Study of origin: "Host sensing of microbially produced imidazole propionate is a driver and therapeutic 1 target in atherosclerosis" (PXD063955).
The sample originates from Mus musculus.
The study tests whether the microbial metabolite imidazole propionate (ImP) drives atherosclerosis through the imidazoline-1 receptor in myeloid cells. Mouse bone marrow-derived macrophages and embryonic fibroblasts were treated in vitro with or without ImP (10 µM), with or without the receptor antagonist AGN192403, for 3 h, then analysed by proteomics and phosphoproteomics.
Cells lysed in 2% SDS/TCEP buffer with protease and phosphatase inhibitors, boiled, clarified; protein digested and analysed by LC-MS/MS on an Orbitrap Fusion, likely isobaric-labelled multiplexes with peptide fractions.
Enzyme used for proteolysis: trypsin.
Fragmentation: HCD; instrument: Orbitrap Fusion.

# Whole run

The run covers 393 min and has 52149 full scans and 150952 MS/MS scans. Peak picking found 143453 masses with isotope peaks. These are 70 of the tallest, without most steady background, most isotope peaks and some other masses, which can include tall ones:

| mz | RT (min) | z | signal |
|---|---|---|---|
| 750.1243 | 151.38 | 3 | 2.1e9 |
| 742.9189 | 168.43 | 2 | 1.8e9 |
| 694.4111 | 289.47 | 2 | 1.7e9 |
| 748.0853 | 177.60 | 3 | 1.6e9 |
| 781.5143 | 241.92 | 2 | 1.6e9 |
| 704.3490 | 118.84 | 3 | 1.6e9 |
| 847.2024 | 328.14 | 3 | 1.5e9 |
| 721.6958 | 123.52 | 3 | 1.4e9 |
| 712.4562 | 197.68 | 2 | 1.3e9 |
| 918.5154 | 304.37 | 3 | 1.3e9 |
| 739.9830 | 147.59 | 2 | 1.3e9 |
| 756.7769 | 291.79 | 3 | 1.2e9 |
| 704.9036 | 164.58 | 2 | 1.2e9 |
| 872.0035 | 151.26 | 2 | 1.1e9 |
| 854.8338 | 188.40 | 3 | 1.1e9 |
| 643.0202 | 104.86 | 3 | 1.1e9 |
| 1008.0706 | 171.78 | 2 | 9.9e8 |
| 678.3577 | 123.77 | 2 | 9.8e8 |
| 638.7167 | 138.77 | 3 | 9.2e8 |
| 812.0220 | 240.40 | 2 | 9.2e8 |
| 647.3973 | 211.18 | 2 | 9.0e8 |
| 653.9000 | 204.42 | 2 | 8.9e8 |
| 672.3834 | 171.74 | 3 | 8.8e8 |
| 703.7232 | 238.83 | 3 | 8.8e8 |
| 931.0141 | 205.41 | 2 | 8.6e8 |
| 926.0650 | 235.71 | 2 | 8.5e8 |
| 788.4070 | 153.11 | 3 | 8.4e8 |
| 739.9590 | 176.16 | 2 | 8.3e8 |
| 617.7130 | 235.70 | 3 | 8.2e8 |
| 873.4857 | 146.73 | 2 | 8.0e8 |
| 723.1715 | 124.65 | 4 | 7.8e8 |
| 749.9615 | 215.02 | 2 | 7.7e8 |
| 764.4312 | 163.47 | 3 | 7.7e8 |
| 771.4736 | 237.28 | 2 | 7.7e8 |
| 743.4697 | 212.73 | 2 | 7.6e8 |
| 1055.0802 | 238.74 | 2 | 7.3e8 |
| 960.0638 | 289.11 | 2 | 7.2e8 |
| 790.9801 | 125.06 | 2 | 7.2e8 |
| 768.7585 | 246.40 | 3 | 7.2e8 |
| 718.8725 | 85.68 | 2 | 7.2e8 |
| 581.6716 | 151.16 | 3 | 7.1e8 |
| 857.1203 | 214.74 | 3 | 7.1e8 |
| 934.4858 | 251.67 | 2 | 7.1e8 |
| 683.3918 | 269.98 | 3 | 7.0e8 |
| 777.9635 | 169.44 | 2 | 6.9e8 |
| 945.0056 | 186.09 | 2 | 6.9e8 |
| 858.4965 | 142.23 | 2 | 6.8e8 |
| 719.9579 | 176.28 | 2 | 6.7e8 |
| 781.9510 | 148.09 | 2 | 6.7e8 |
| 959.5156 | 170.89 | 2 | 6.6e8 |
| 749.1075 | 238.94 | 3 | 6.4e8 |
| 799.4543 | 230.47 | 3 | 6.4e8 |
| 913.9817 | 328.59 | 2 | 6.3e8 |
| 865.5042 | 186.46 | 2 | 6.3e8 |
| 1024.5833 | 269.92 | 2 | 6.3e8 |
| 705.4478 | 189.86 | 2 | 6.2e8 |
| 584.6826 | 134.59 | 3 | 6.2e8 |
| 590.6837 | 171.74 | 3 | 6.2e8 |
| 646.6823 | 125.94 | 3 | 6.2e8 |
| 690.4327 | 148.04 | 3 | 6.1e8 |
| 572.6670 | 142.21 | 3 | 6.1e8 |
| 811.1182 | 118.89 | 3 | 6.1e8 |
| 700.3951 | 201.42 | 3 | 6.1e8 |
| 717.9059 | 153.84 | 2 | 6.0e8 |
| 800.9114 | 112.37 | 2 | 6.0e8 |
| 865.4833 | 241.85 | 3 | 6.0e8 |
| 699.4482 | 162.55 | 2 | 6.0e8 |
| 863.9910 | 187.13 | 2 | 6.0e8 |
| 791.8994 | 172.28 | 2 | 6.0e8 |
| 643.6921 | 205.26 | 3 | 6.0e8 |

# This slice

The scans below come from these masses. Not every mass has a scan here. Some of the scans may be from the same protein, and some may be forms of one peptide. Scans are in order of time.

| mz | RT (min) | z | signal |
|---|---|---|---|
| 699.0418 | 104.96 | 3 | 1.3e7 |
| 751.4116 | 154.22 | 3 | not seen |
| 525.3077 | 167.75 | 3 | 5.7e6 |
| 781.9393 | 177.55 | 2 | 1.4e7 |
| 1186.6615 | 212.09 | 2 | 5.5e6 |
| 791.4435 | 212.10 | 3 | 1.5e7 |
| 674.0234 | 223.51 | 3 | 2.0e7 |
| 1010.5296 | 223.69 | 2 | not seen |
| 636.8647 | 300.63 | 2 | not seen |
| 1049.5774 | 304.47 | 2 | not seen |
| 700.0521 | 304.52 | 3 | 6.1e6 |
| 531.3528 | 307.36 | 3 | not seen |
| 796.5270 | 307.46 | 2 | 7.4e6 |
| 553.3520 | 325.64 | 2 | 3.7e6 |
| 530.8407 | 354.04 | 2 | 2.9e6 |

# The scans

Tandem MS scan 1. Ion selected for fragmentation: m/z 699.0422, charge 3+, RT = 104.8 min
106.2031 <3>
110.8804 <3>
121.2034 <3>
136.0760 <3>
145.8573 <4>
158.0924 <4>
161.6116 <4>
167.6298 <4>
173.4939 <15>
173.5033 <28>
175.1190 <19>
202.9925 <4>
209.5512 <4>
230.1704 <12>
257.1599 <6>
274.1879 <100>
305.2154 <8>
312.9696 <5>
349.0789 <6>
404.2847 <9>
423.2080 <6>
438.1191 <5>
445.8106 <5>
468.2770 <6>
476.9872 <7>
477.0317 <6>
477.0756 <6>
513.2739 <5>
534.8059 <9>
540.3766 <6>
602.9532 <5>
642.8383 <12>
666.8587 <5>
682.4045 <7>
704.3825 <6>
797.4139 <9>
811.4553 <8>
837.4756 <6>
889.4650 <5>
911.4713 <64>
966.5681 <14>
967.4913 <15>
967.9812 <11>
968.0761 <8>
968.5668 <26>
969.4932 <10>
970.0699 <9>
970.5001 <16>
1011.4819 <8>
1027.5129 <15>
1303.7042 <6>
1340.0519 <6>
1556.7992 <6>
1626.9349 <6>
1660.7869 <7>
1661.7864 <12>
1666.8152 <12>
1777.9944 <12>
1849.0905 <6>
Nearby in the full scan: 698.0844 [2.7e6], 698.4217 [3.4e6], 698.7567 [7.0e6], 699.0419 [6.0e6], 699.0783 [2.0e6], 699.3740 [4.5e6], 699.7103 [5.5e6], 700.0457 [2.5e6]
Best match: [TMTpro]-YTLETRPNQEGIDVR [0.99]
Source protein: Insulin-degrading enzyme (Ide, Q9JHR7)
Peak labels: imm. Y at 136.0760 | y1-NH3 at 158.0924 | y1 at 175.1190 | y2-NH3 at 257.1599 | y2 at 274.1879 | whole tag at 305.2154 | b1 at 468.2770 | b6^2 at 534.8059 | y11^2 at 642.8383 | b3 at 682.4045 | b9^2 at 704.3825 | b11^2 at 797.4139 | b4 at 811.4553 | b13^2 at 911.4713 | y9 at 1027.5129

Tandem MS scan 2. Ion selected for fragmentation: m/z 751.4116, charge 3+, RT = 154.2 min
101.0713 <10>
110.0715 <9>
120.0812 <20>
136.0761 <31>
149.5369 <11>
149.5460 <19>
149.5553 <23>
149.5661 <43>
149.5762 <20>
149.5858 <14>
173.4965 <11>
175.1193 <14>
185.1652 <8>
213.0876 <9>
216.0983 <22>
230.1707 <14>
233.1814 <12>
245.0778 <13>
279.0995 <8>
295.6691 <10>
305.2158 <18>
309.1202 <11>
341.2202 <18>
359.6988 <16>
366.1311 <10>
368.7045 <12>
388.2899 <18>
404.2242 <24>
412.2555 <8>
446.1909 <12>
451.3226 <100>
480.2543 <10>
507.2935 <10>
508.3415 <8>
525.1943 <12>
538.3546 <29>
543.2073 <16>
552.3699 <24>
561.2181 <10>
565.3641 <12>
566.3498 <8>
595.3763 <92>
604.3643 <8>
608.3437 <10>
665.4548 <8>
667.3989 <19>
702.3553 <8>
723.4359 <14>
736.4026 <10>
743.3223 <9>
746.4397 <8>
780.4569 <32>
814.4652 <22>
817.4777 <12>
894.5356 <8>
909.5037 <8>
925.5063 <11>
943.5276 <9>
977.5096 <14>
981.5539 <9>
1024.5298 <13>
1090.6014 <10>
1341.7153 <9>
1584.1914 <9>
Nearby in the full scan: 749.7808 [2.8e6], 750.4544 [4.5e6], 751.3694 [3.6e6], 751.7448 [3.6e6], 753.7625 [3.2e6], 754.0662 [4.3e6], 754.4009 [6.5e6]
Best match: [TMTpro]-MATQASTLYSNN[Deamidated]ITK[TMTpro] [0.55] / [TMTpro]-MATQASTLYSN[Deamidated]NITK[TMTpro] [0.40]
The peaks do not settle the modification site.
Source protein: NAD(P) transhydrogenase, mitochondrial (Nnt, Q61941)
Peak labels for the leading candidate: imm. Q at 101.0713 | imm. Y at 136.0761 | whole tag at 305.2158 | y1 at 451.3226 | b2 at 507.2935 | y2 at 552.3699 | b3 at 608.3437 | y3 at 665.4548 | b4 at 736.4026 | b7-H2O at 977.5096 | y6 at 981.5539 | b8-H2O at 1090.6014

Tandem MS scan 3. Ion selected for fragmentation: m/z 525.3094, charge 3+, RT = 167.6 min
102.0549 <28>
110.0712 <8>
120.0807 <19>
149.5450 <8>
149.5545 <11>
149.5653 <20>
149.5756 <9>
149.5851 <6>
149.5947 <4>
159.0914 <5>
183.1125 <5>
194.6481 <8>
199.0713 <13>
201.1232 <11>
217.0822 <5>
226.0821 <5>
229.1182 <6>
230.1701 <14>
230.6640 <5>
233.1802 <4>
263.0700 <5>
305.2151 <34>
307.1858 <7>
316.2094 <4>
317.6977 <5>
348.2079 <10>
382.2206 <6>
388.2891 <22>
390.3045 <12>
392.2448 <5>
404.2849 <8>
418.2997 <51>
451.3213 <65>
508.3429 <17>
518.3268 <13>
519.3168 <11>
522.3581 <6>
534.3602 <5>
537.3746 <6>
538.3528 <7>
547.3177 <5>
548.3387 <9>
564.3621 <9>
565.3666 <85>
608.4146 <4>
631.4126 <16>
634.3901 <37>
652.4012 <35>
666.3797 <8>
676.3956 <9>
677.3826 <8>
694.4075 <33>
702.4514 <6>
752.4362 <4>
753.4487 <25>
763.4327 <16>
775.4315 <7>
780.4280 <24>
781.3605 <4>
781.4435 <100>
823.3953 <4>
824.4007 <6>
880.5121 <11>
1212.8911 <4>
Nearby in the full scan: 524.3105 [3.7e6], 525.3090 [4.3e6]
Best match: [TMTpro]-LFSEVENK[TMTpro] [0.99]
Source protein: Insulin-degrading enzyme (Ide, Q9JHR7)
Peak labels: imm. E at 102.0549 | imm. F at 120.0807 | internal-SE-H2O at 199.0713 | internal-EV-CO at 201.1232 | internal-SE at 217.0822 | internal-EV at 229.1182 | whole tag at 305.2151 | a1 at 390.3045 | b1 at 418.2997 | y1 at 451.3213 | a2 at 537.3746 | y2-NH3 at 548.3387 | b2 at 565.3666 | b3-H2O at 634.3901 | b3 at 652.4012 | y3-H2O at 676.3956 | y3-NH3 at 677.3826 | y3 at 694.4075 | a4 at 753.4487 | b4-H2O at 763.4327 | b4 at 781.4435 | b5 at 880.5121

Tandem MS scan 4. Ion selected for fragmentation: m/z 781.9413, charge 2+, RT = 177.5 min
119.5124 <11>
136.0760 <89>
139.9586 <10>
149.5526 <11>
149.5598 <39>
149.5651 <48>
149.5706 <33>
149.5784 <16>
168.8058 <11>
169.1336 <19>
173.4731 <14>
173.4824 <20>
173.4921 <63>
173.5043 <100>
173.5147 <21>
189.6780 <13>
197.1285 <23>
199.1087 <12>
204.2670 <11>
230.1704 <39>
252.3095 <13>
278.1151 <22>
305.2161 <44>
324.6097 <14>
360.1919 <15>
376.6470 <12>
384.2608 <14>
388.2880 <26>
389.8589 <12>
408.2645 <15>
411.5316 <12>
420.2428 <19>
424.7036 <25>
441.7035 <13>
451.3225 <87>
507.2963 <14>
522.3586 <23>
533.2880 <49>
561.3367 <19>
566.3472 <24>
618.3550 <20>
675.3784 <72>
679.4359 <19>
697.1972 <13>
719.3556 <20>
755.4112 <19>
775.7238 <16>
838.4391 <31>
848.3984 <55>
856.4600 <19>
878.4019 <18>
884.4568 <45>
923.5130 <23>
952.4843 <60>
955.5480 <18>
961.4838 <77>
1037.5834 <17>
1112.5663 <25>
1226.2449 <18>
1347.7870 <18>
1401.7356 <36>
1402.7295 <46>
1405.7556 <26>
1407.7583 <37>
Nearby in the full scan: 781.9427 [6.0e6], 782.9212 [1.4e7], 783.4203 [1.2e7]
Best match: [TMTpro]-MATFEIDK[TMTpro] [0.90]
Source protein: Insulin-degrading enzyme (Ide, Q9JHR7)
Peak labels: whole tag at 305.2161 | a1 at 408.2645 | y1 at 451.3225 | b2 at 507.2963 | y2 at 566.3472 | y3 at 679.4359 | b4 at 755.4112 | a5 at 856.4600 | b5 at 884.4568 | y5 at 955.5480 | b7 at 1112.5663

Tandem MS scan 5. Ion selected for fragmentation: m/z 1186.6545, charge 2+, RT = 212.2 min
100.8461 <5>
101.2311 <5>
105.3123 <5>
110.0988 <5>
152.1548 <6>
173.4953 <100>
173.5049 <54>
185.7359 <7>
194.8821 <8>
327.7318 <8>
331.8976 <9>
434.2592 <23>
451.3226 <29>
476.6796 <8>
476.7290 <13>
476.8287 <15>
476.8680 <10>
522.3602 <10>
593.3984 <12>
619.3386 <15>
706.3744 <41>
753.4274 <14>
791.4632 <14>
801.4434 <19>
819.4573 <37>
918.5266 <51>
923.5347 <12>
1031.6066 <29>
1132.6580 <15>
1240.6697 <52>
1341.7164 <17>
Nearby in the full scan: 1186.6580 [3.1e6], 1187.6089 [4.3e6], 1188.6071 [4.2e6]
Best match: [TMTpro]-EANSIVITPGYGLC[Carbamidomethyl]AAK[TMTpro] [0.90]
Source protein: NAD(P) transhydrogenase, mitochondrial (Nnt, Q61941)
Peak labels: b1 at 434.2592 | y1 at 451.3226 | y2 at 522.3602 | y3 at 593.3984 | b3 at 619.3386 | b4 at 706.3744 | y4 at 753.4274 | a5 at 791.4632 | b5-H2O at 801.4434 | b5 at 819.4573 | b6 at 918.5266 | y6 at 923.5347 | b7 at 1031.6066 | b8 at 1132.6580 | y9 at 1240.6697 | y10 at 1341.7164

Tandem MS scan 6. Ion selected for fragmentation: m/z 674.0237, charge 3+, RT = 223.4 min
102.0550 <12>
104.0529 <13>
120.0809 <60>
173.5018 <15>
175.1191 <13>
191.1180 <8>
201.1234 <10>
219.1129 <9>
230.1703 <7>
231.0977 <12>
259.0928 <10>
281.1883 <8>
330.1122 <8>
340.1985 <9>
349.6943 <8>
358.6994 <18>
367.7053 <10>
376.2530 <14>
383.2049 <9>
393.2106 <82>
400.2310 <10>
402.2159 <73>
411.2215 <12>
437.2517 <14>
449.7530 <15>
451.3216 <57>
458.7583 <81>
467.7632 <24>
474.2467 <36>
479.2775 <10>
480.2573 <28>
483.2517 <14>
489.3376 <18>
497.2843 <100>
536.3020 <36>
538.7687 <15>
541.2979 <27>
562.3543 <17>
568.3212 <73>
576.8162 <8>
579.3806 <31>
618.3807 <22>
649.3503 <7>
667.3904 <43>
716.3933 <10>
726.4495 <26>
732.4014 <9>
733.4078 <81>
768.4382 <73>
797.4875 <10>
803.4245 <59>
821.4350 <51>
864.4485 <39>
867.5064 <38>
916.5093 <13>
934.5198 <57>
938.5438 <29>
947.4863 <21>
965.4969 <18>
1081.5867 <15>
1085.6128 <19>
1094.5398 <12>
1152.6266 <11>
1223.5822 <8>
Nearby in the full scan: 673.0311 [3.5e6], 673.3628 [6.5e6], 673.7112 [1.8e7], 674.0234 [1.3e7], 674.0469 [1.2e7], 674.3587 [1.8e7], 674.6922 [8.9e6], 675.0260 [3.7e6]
Best match: [TMTpro]-AIEDMTEEAFQK[TMTpro] [0.99]
Source protein: Insulin-degrading enzyme (Ide, Q9JHR7)
Peak labels: imm. E at 102.0550 | imm. M at 104.0529 | imm. F at 120.0809 | b1 at 376.2530 | y1 at 451.3216 | b2 at 489.3376 | y2-NH3 at 562.3543 | y2 at 579.3806 | b3 at 618.3807 | y3 at 726.4495 | b4 at 733.4078 | y4 at 797.4875 | b5 at 864.4485 | b6-H2O at 947.4863 | b6 at 965.4969 | b7 at 1094.5398 | b8 at 1223.5822
Probable co-eluting peptide: [TMTpro]-SSGPTSLFAVTVAPPGAR [z=3] - y1 at 175.1191 | y4 at 400.2310 | b2 at 479.2775 | y5 at 497.2843 | b3 at 536.3020 | y6 at 568.3212 | y7 at 667.3904 | y8 at 768.4382 | b6 at 821.4350 | y9 at 867.5064 | b7 at 934.5198 | y10 at 938.5438 | b8 at 1081.5867 | y11 at 1085.6128 | b9 at 1152.6266

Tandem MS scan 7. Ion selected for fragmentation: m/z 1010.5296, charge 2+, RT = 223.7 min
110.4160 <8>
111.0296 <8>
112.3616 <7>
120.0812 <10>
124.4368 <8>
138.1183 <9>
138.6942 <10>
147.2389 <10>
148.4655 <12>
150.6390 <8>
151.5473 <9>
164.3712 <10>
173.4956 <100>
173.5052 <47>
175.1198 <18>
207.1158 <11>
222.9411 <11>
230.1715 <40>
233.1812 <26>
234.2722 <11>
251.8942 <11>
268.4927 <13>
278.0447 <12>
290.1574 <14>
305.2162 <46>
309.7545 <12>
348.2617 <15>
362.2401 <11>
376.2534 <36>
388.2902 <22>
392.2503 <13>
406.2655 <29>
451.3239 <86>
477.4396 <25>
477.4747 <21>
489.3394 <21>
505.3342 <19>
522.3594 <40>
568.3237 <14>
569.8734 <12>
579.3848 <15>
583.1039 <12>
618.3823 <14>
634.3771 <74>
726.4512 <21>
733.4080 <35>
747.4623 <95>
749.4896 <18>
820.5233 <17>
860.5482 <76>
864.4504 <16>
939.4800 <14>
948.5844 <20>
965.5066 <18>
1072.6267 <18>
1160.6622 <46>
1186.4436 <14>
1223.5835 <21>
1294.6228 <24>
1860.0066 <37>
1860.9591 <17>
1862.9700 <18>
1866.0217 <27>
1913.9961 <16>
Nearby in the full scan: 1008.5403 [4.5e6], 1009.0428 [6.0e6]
Same neutral mass as scan 6, in a different charge state and at about the same time. Shared peaks include scan 6's b3, b4, b5, b6, b8, y1, y2 and y3.
Best match: [TMTpro]-AIEDMTEEAFQK[TMTpro] [0.99]
Source protein: Insulin-degrading enzyme (Ide, Q9JHR7)
Peak labels: imm. F at 120.0812 | whole tag at 305.2162 | a1 at 348.2617 | b1 at 376.2534 | y1 at 451.3239 | b2 at 489.3394 | y2 at 579.3848 | b3 at 618.3823 | y3 at 726.4512 | b4 at 733.4080 | b5 at 864.4504 | b6 at 965.5066 | b8 at 1223.5835 | b9 at 1294.6228

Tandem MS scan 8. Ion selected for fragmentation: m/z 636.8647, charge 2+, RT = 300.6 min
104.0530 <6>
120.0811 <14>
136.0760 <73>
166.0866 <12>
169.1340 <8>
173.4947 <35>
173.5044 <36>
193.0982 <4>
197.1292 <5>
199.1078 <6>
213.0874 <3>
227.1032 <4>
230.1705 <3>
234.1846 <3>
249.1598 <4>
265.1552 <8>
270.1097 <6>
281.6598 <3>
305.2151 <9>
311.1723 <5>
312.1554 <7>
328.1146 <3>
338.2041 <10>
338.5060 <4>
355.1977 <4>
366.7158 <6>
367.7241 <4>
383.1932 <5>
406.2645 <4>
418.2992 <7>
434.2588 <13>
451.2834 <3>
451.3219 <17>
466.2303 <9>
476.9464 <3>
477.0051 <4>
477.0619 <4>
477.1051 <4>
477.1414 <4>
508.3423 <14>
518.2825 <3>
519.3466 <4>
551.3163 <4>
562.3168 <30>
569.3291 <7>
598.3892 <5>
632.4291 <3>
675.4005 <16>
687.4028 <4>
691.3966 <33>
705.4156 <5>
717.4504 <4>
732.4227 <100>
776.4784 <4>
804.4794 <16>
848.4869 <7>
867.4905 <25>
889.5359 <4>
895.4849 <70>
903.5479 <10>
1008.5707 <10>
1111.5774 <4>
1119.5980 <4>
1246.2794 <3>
Best match: [TMTpro]-EQLGYIVF [0.99]
Source protein: Insulin-degrading enzyme (Ide, Q9JHR7)
Peak labels: imm. F at 120.0811 | imm. Y at 136.0760 | y1 at 166.0866 | y2 at 265.1552 | whole tag at 305.2151 | a1 at 406.2645 | b1 at 434.2588 | b2 at 562.3168 | b3 at 675.4005 | b4 at 732.4227 | a5 at 867.4905 | b5 at 895.4849 | b6 at 1008.5707

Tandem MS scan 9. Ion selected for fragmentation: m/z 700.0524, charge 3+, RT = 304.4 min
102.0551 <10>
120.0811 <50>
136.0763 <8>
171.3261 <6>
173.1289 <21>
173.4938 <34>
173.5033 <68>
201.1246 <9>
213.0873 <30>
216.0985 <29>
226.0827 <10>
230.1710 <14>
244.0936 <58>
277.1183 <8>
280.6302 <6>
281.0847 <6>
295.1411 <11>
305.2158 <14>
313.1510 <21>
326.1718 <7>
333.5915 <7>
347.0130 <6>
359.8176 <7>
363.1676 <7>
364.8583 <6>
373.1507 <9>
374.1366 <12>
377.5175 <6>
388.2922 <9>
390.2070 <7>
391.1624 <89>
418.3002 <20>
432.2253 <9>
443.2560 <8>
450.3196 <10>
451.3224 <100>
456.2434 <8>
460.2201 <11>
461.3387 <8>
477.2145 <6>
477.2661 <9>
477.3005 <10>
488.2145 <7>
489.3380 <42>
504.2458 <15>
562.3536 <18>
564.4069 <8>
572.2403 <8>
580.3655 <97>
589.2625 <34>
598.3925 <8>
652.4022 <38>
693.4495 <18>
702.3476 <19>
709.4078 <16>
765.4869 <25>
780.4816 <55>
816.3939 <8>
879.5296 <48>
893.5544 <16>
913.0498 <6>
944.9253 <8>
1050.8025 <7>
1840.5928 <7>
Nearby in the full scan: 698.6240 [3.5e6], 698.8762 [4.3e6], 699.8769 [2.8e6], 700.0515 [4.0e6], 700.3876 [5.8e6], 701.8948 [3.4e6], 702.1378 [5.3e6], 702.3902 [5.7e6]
Best match: NEFIPTNFEILSLEK[TMTpro] [0.99]
Source protein: Insulin-degrading enzyme (Ide, Q9JHR7)
Peak labels: imm. E at 102.0551 | imm. F at 120.0811 | internal-LS-CO at 173.1289 | internal-LS at 201.1246 | a2 at 216.0985 | b2-H2O at 226.0827 | b2 at 244.0936 | internal-EF at 277.1183 | internal-PTN-H2O at 295.1411 | whole tag at 305.2158 | internal-PTN at 313.1510 | a3 at 363.1676 | b3-H2O at 373.1507 | b3-NH3 at 374.1366 | internal-EFI at 390.2070 | b3 at 391.1624 | y1 at 451.3224 | internal-PTNF at 460.2201 | b4 at 504.2458 | y2-H2O at 562.3536 | y2 at 580.3655 | internal-PTNFE at 589.2625 | y3 at 693.4495 | b6 at 702.3476 | y4 at 780.4816 | b7 at 816.3939

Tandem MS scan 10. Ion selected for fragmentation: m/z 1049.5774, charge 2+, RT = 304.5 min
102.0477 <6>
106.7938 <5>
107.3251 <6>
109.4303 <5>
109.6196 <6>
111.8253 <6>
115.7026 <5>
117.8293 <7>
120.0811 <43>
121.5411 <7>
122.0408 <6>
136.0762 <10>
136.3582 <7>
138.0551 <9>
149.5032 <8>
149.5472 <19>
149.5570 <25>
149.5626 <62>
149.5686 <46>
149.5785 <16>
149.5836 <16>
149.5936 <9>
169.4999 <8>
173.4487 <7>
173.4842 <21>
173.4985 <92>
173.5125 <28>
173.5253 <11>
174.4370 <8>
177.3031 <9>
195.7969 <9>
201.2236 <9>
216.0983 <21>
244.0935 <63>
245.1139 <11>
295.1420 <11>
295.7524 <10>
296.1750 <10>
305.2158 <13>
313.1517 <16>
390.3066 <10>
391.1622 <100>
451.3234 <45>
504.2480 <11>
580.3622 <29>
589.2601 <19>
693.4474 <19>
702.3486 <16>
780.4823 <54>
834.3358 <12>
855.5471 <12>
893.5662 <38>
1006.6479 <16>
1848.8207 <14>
The same neutral mass as scan 9, in a different charge state and at about the same time. The peaks in common include scan 9's b2, b3, b4, b6, y1, y2, y3 and y4.
Best match: NEFIPTNFEILSLEK[TMTpro] [0.99]
Source protein: Insulin-degrading enzyme (Ide, Q9JHR7)
Peak labels: imm. F at 120.0811 | a2 at 216.0983 | b2 at 244.0935 | internal-PTN-H2O at 295.1420 | whole tag at 305.2158 | internal-PTN at 313.1517 | b3 at 391.1622 | y1 at 451.3234 | b4 at 504.2480 | y2 at 580.3622 | internal-PTNFE at 589.2601 | y3 at 693.4474 | b6 at 702.3486 | y4 at 780.4823 | y5 at 893.5662 | y6 at 1006.6479

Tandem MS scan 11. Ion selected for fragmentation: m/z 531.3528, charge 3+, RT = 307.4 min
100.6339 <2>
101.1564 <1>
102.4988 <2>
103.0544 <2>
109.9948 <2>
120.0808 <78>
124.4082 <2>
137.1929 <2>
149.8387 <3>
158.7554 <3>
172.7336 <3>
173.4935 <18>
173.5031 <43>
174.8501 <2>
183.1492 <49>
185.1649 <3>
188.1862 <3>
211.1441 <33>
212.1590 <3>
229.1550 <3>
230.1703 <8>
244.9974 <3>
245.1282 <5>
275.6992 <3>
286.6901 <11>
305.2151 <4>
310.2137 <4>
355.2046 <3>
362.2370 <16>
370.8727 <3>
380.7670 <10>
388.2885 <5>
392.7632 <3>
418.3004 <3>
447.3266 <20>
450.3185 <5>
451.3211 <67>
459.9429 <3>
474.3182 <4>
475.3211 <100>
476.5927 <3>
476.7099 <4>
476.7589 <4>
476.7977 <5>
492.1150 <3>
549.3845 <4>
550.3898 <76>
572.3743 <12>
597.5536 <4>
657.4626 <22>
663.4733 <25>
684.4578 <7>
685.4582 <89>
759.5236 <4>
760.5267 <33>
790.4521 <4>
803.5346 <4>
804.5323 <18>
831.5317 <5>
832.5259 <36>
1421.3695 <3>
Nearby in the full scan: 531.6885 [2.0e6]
Best match: [TMTpro]-GLPLFPLVK[TMTpro] [0.99]
Source protein: Insulin-degrading enzyme (Ide, Q9JHR7)
Peak labels: imm. F at 120.0808 | internal-LP-CO at 183.1492 | internal-LP at 211.1441 | internal-FP at 245.1282 | y2^2 at 275.6992 | whole tag at 305.2151 | internal-PLV at 310.2137 | b1 at 362.2370 | y4^2 at 380.7670 | a2 at 447.3266 | y1 at 451.3211 | b2 at 475.3211 | y2 at 550.3898 | b3 at 572.3743 | a4 at 657.4626 | y3 at 663.4733 | b4 at 685.4582 | y4 at 760.5267 | a5 at 804.5323 | b5 at 832.5259

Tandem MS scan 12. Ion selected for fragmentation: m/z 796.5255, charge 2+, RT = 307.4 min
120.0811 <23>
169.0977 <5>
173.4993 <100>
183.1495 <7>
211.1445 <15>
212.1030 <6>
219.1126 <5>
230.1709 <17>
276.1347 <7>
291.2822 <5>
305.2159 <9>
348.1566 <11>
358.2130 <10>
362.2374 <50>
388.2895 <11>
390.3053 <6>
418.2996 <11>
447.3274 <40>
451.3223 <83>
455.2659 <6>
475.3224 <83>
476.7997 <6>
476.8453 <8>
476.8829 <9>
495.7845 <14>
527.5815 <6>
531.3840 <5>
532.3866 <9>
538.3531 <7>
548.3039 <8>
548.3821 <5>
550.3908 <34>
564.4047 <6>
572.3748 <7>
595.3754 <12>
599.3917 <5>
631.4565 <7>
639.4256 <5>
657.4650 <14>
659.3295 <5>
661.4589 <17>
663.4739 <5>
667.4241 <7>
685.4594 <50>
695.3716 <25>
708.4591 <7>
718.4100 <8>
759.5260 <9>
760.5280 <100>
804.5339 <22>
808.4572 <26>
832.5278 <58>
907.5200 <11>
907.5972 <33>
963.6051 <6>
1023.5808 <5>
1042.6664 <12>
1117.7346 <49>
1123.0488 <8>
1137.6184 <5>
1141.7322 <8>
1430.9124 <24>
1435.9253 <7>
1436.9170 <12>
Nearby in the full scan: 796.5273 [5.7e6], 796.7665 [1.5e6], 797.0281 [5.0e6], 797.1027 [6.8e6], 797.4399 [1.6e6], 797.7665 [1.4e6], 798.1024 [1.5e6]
Same neutral mass as scan 11, at another charge and at about the same time. The peaks in common include that scan's b2, b3, b4, b5, y1, y2, y3 and y4.
Best match: [TMTpro]-GLPLFPLVK[TMTpro] [0.99]
Source protein: Insulin-degrading enzyme (Ide, Q9JHR7)
Peak labels: imm. F at 120.0811 | internal-LP-CO at 183.1495 | internal-LP at 211.1445 | whole tag at 305.2159 | internal-PLF at 358.2130 | b1 at 362.2374 | a2 at 447.3274 | y1 at 451.3223 | internal-PLFP at 455.2659 | b2 at 475.3224 | y2 at 550.3908 | b3 at 572.3748 | a4 at 657.4650 | y3 at 663.4739 | internal-PLFPLV at 667.4241 | b4 at 685.4594 | y4 at 760.5280 | a5 at 804.5339 | b5 at 832.5278 | y5 at 907.5972 | b7 at 1042.6664 | y7 at 1117.7346 | b8 at 1141.7322

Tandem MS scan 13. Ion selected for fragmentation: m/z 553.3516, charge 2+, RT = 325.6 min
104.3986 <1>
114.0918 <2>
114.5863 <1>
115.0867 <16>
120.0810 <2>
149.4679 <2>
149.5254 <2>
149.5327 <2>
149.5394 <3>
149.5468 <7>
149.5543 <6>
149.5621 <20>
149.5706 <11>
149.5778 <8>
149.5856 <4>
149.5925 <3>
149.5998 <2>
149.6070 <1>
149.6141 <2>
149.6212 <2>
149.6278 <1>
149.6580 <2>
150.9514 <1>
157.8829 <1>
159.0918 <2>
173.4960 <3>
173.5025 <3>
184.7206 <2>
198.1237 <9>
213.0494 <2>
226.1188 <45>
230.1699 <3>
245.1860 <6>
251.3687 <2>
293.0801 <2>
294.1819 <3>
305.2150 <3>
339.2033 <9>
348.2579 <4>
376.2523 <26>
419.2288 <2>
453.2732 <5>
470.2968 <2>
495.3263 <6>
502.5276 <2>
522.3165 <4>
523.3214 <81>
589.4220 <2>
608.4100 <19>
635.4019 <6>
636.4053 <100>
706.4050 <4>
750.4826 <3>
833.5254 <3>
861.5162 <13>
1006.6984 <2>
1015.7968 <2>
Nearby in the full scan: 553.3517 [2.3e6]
Best match: [TMTpro]-AFIPQLL [0.60] / something unlisted [0.40]
Source protein: Insulin-degrading enzyme (Ide, Q9JHR7), if the peptide is right
Peak labels: y1-H2O at 114.0918 | imm. F at 120.0810 | internal-PQ-CO at 198.1237 | internal-PQ at 226.1188 | y2 at 245.1860 | whole tag at 305.2150 | internal-IPQ at 339.2033 | a1 at 348.2579 | b1 at 376.2523 | y4-NH3 at 453.2732 | y4 at 470.2968 | a2 at 495.3263 | b2 at 523.3214 | a3 at 608.4100 | b3 at 636.4053 | a5 at 833.5254 | b5 at 861.5162

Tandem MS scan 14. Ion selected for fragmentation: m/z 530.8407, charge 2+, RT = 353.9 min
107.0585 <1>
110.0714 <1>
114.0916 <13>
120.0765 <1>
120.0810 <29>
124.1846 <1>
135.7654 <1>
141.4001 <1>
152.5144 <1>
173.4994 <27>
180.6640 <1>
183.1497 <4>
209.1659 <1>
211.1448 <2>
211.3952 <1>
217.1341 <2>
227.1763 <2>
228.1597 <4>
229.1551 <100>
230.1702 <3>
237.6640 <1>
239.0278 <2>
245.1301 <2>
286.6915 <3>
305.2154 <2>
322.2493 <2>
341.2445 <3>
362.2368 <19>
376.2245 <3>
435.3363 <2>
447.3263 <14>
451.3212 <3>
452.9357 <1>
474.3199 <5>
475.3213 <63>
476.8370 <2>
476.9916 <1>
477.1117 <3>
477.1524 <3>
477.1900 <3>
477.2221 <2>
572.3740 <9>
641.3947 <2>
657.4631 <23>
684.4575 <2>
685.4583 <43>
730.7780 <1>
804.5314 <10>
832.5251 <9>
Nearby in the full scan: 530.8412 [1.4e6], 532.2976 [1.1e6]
Relative to scan 12, this peptide measures about 531.37 Da lighter. The peaks in common include that scan's b1, b2, b3, b4 and b5. Shifted by that mass: scan 12's y4 to 229.1551 (y2 here), y5 to 376.2245 (y3 here).
Best match: [TMTpro]-GLPLFPL [0.90]
Source protein: Insulin-degrading enzyme (Ide, Q9JHR7)
Peak labels: y1-H2O at 114.0916 | imm. F at 120.0810 | y2-H2O at 211.1448 | internal-FP-CO at 217.1341 | y2 at 229.1551 | internal-FP at 245.1301 | whole tag at 305.2154 | b1 at 362.2368 | y3 at 376.2245 | a2 at 447.3263 | b2 at 475.3213 | b3 at 572.3740 | a4 at 657.4631 | b4 at 685.4583 | a5 at 804.5314 | b5 at 832.5251

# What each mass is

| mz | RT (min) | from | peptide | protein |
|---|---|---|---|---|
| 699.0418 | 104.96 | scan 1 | [TMTpro]-YTLETRPNQEGIDVR | Ide |
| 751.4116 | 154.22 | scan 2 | [TMTpro]-MATQASTLYSNN[Deamidated]ITK[TMTpro] (site uncertain) | Nnt |
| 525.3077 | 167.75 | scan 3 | [TMTpro]-LFSEVENK[TMTpro] | Ide |
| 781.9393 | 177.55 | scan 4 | [TMTpro]-MATFEIDK[TMTpro] | Ide |
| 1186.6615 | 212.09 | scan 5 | [TMTpro]-EANSIVITPGYGLC[Carbamidomethyl]AAK[TMTpro] | Nnt |
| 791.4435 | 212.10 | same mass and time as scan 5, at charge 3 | [TMTpro]-EANSIVITPGYGLC[Carbamidomethyl]AAK[TMTpro] | Nnt |
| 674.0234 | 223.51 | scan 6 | [TMTpro]-AIEDMTEEAFQK[TMTpro] | Ide |
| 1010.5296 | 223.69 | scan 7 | [TMTpro]-AIEDMTEEAFQK[TMTpro] | Ide |
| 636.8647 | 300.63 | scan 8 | [TMTpro]-EQLGYIVF | Ide |
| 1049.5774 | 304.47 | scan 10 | NEFIPTNFEILSLEK[TMTpro] | Ide |
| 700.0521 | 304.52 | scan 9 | NEFIPTNFEILSLEK[TMTpro] | Ide |
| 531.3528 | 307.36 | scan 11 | [TMTpro]-GLPLFPLVK[TMTpro] | Ide |
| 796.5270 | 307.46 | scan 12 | [TMTpro]-GLPLFPLVK[TMTpro] | Ide |
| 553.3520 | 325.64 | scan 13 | [TMTpro]-AFIPQLL (uncertain) | Ide, if the peptide is right |
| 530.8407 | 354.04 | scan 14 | [TMTpro]-GLPLFPL | Ide |

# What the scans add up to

- Scans 1, 3, 4, 6, 7, 8, 9, 10, 11, 12 and 14: 8 peptides of Insulin-degrading enzyme (Ide, Q9JHR7). These scans cover residues 224-238, 274-281, 528-542, 649-656, 827-834, 873-884 and 1001-1009 of its 1019 residues. Scan 13 may belong here too.
- Scans 2 and 5: 2 peptides of NAD(P) transhydrogenase, mitochondrial (Nnt, Q61941). These scans cover residues 380-394 and 923-939 of its 1086 residues.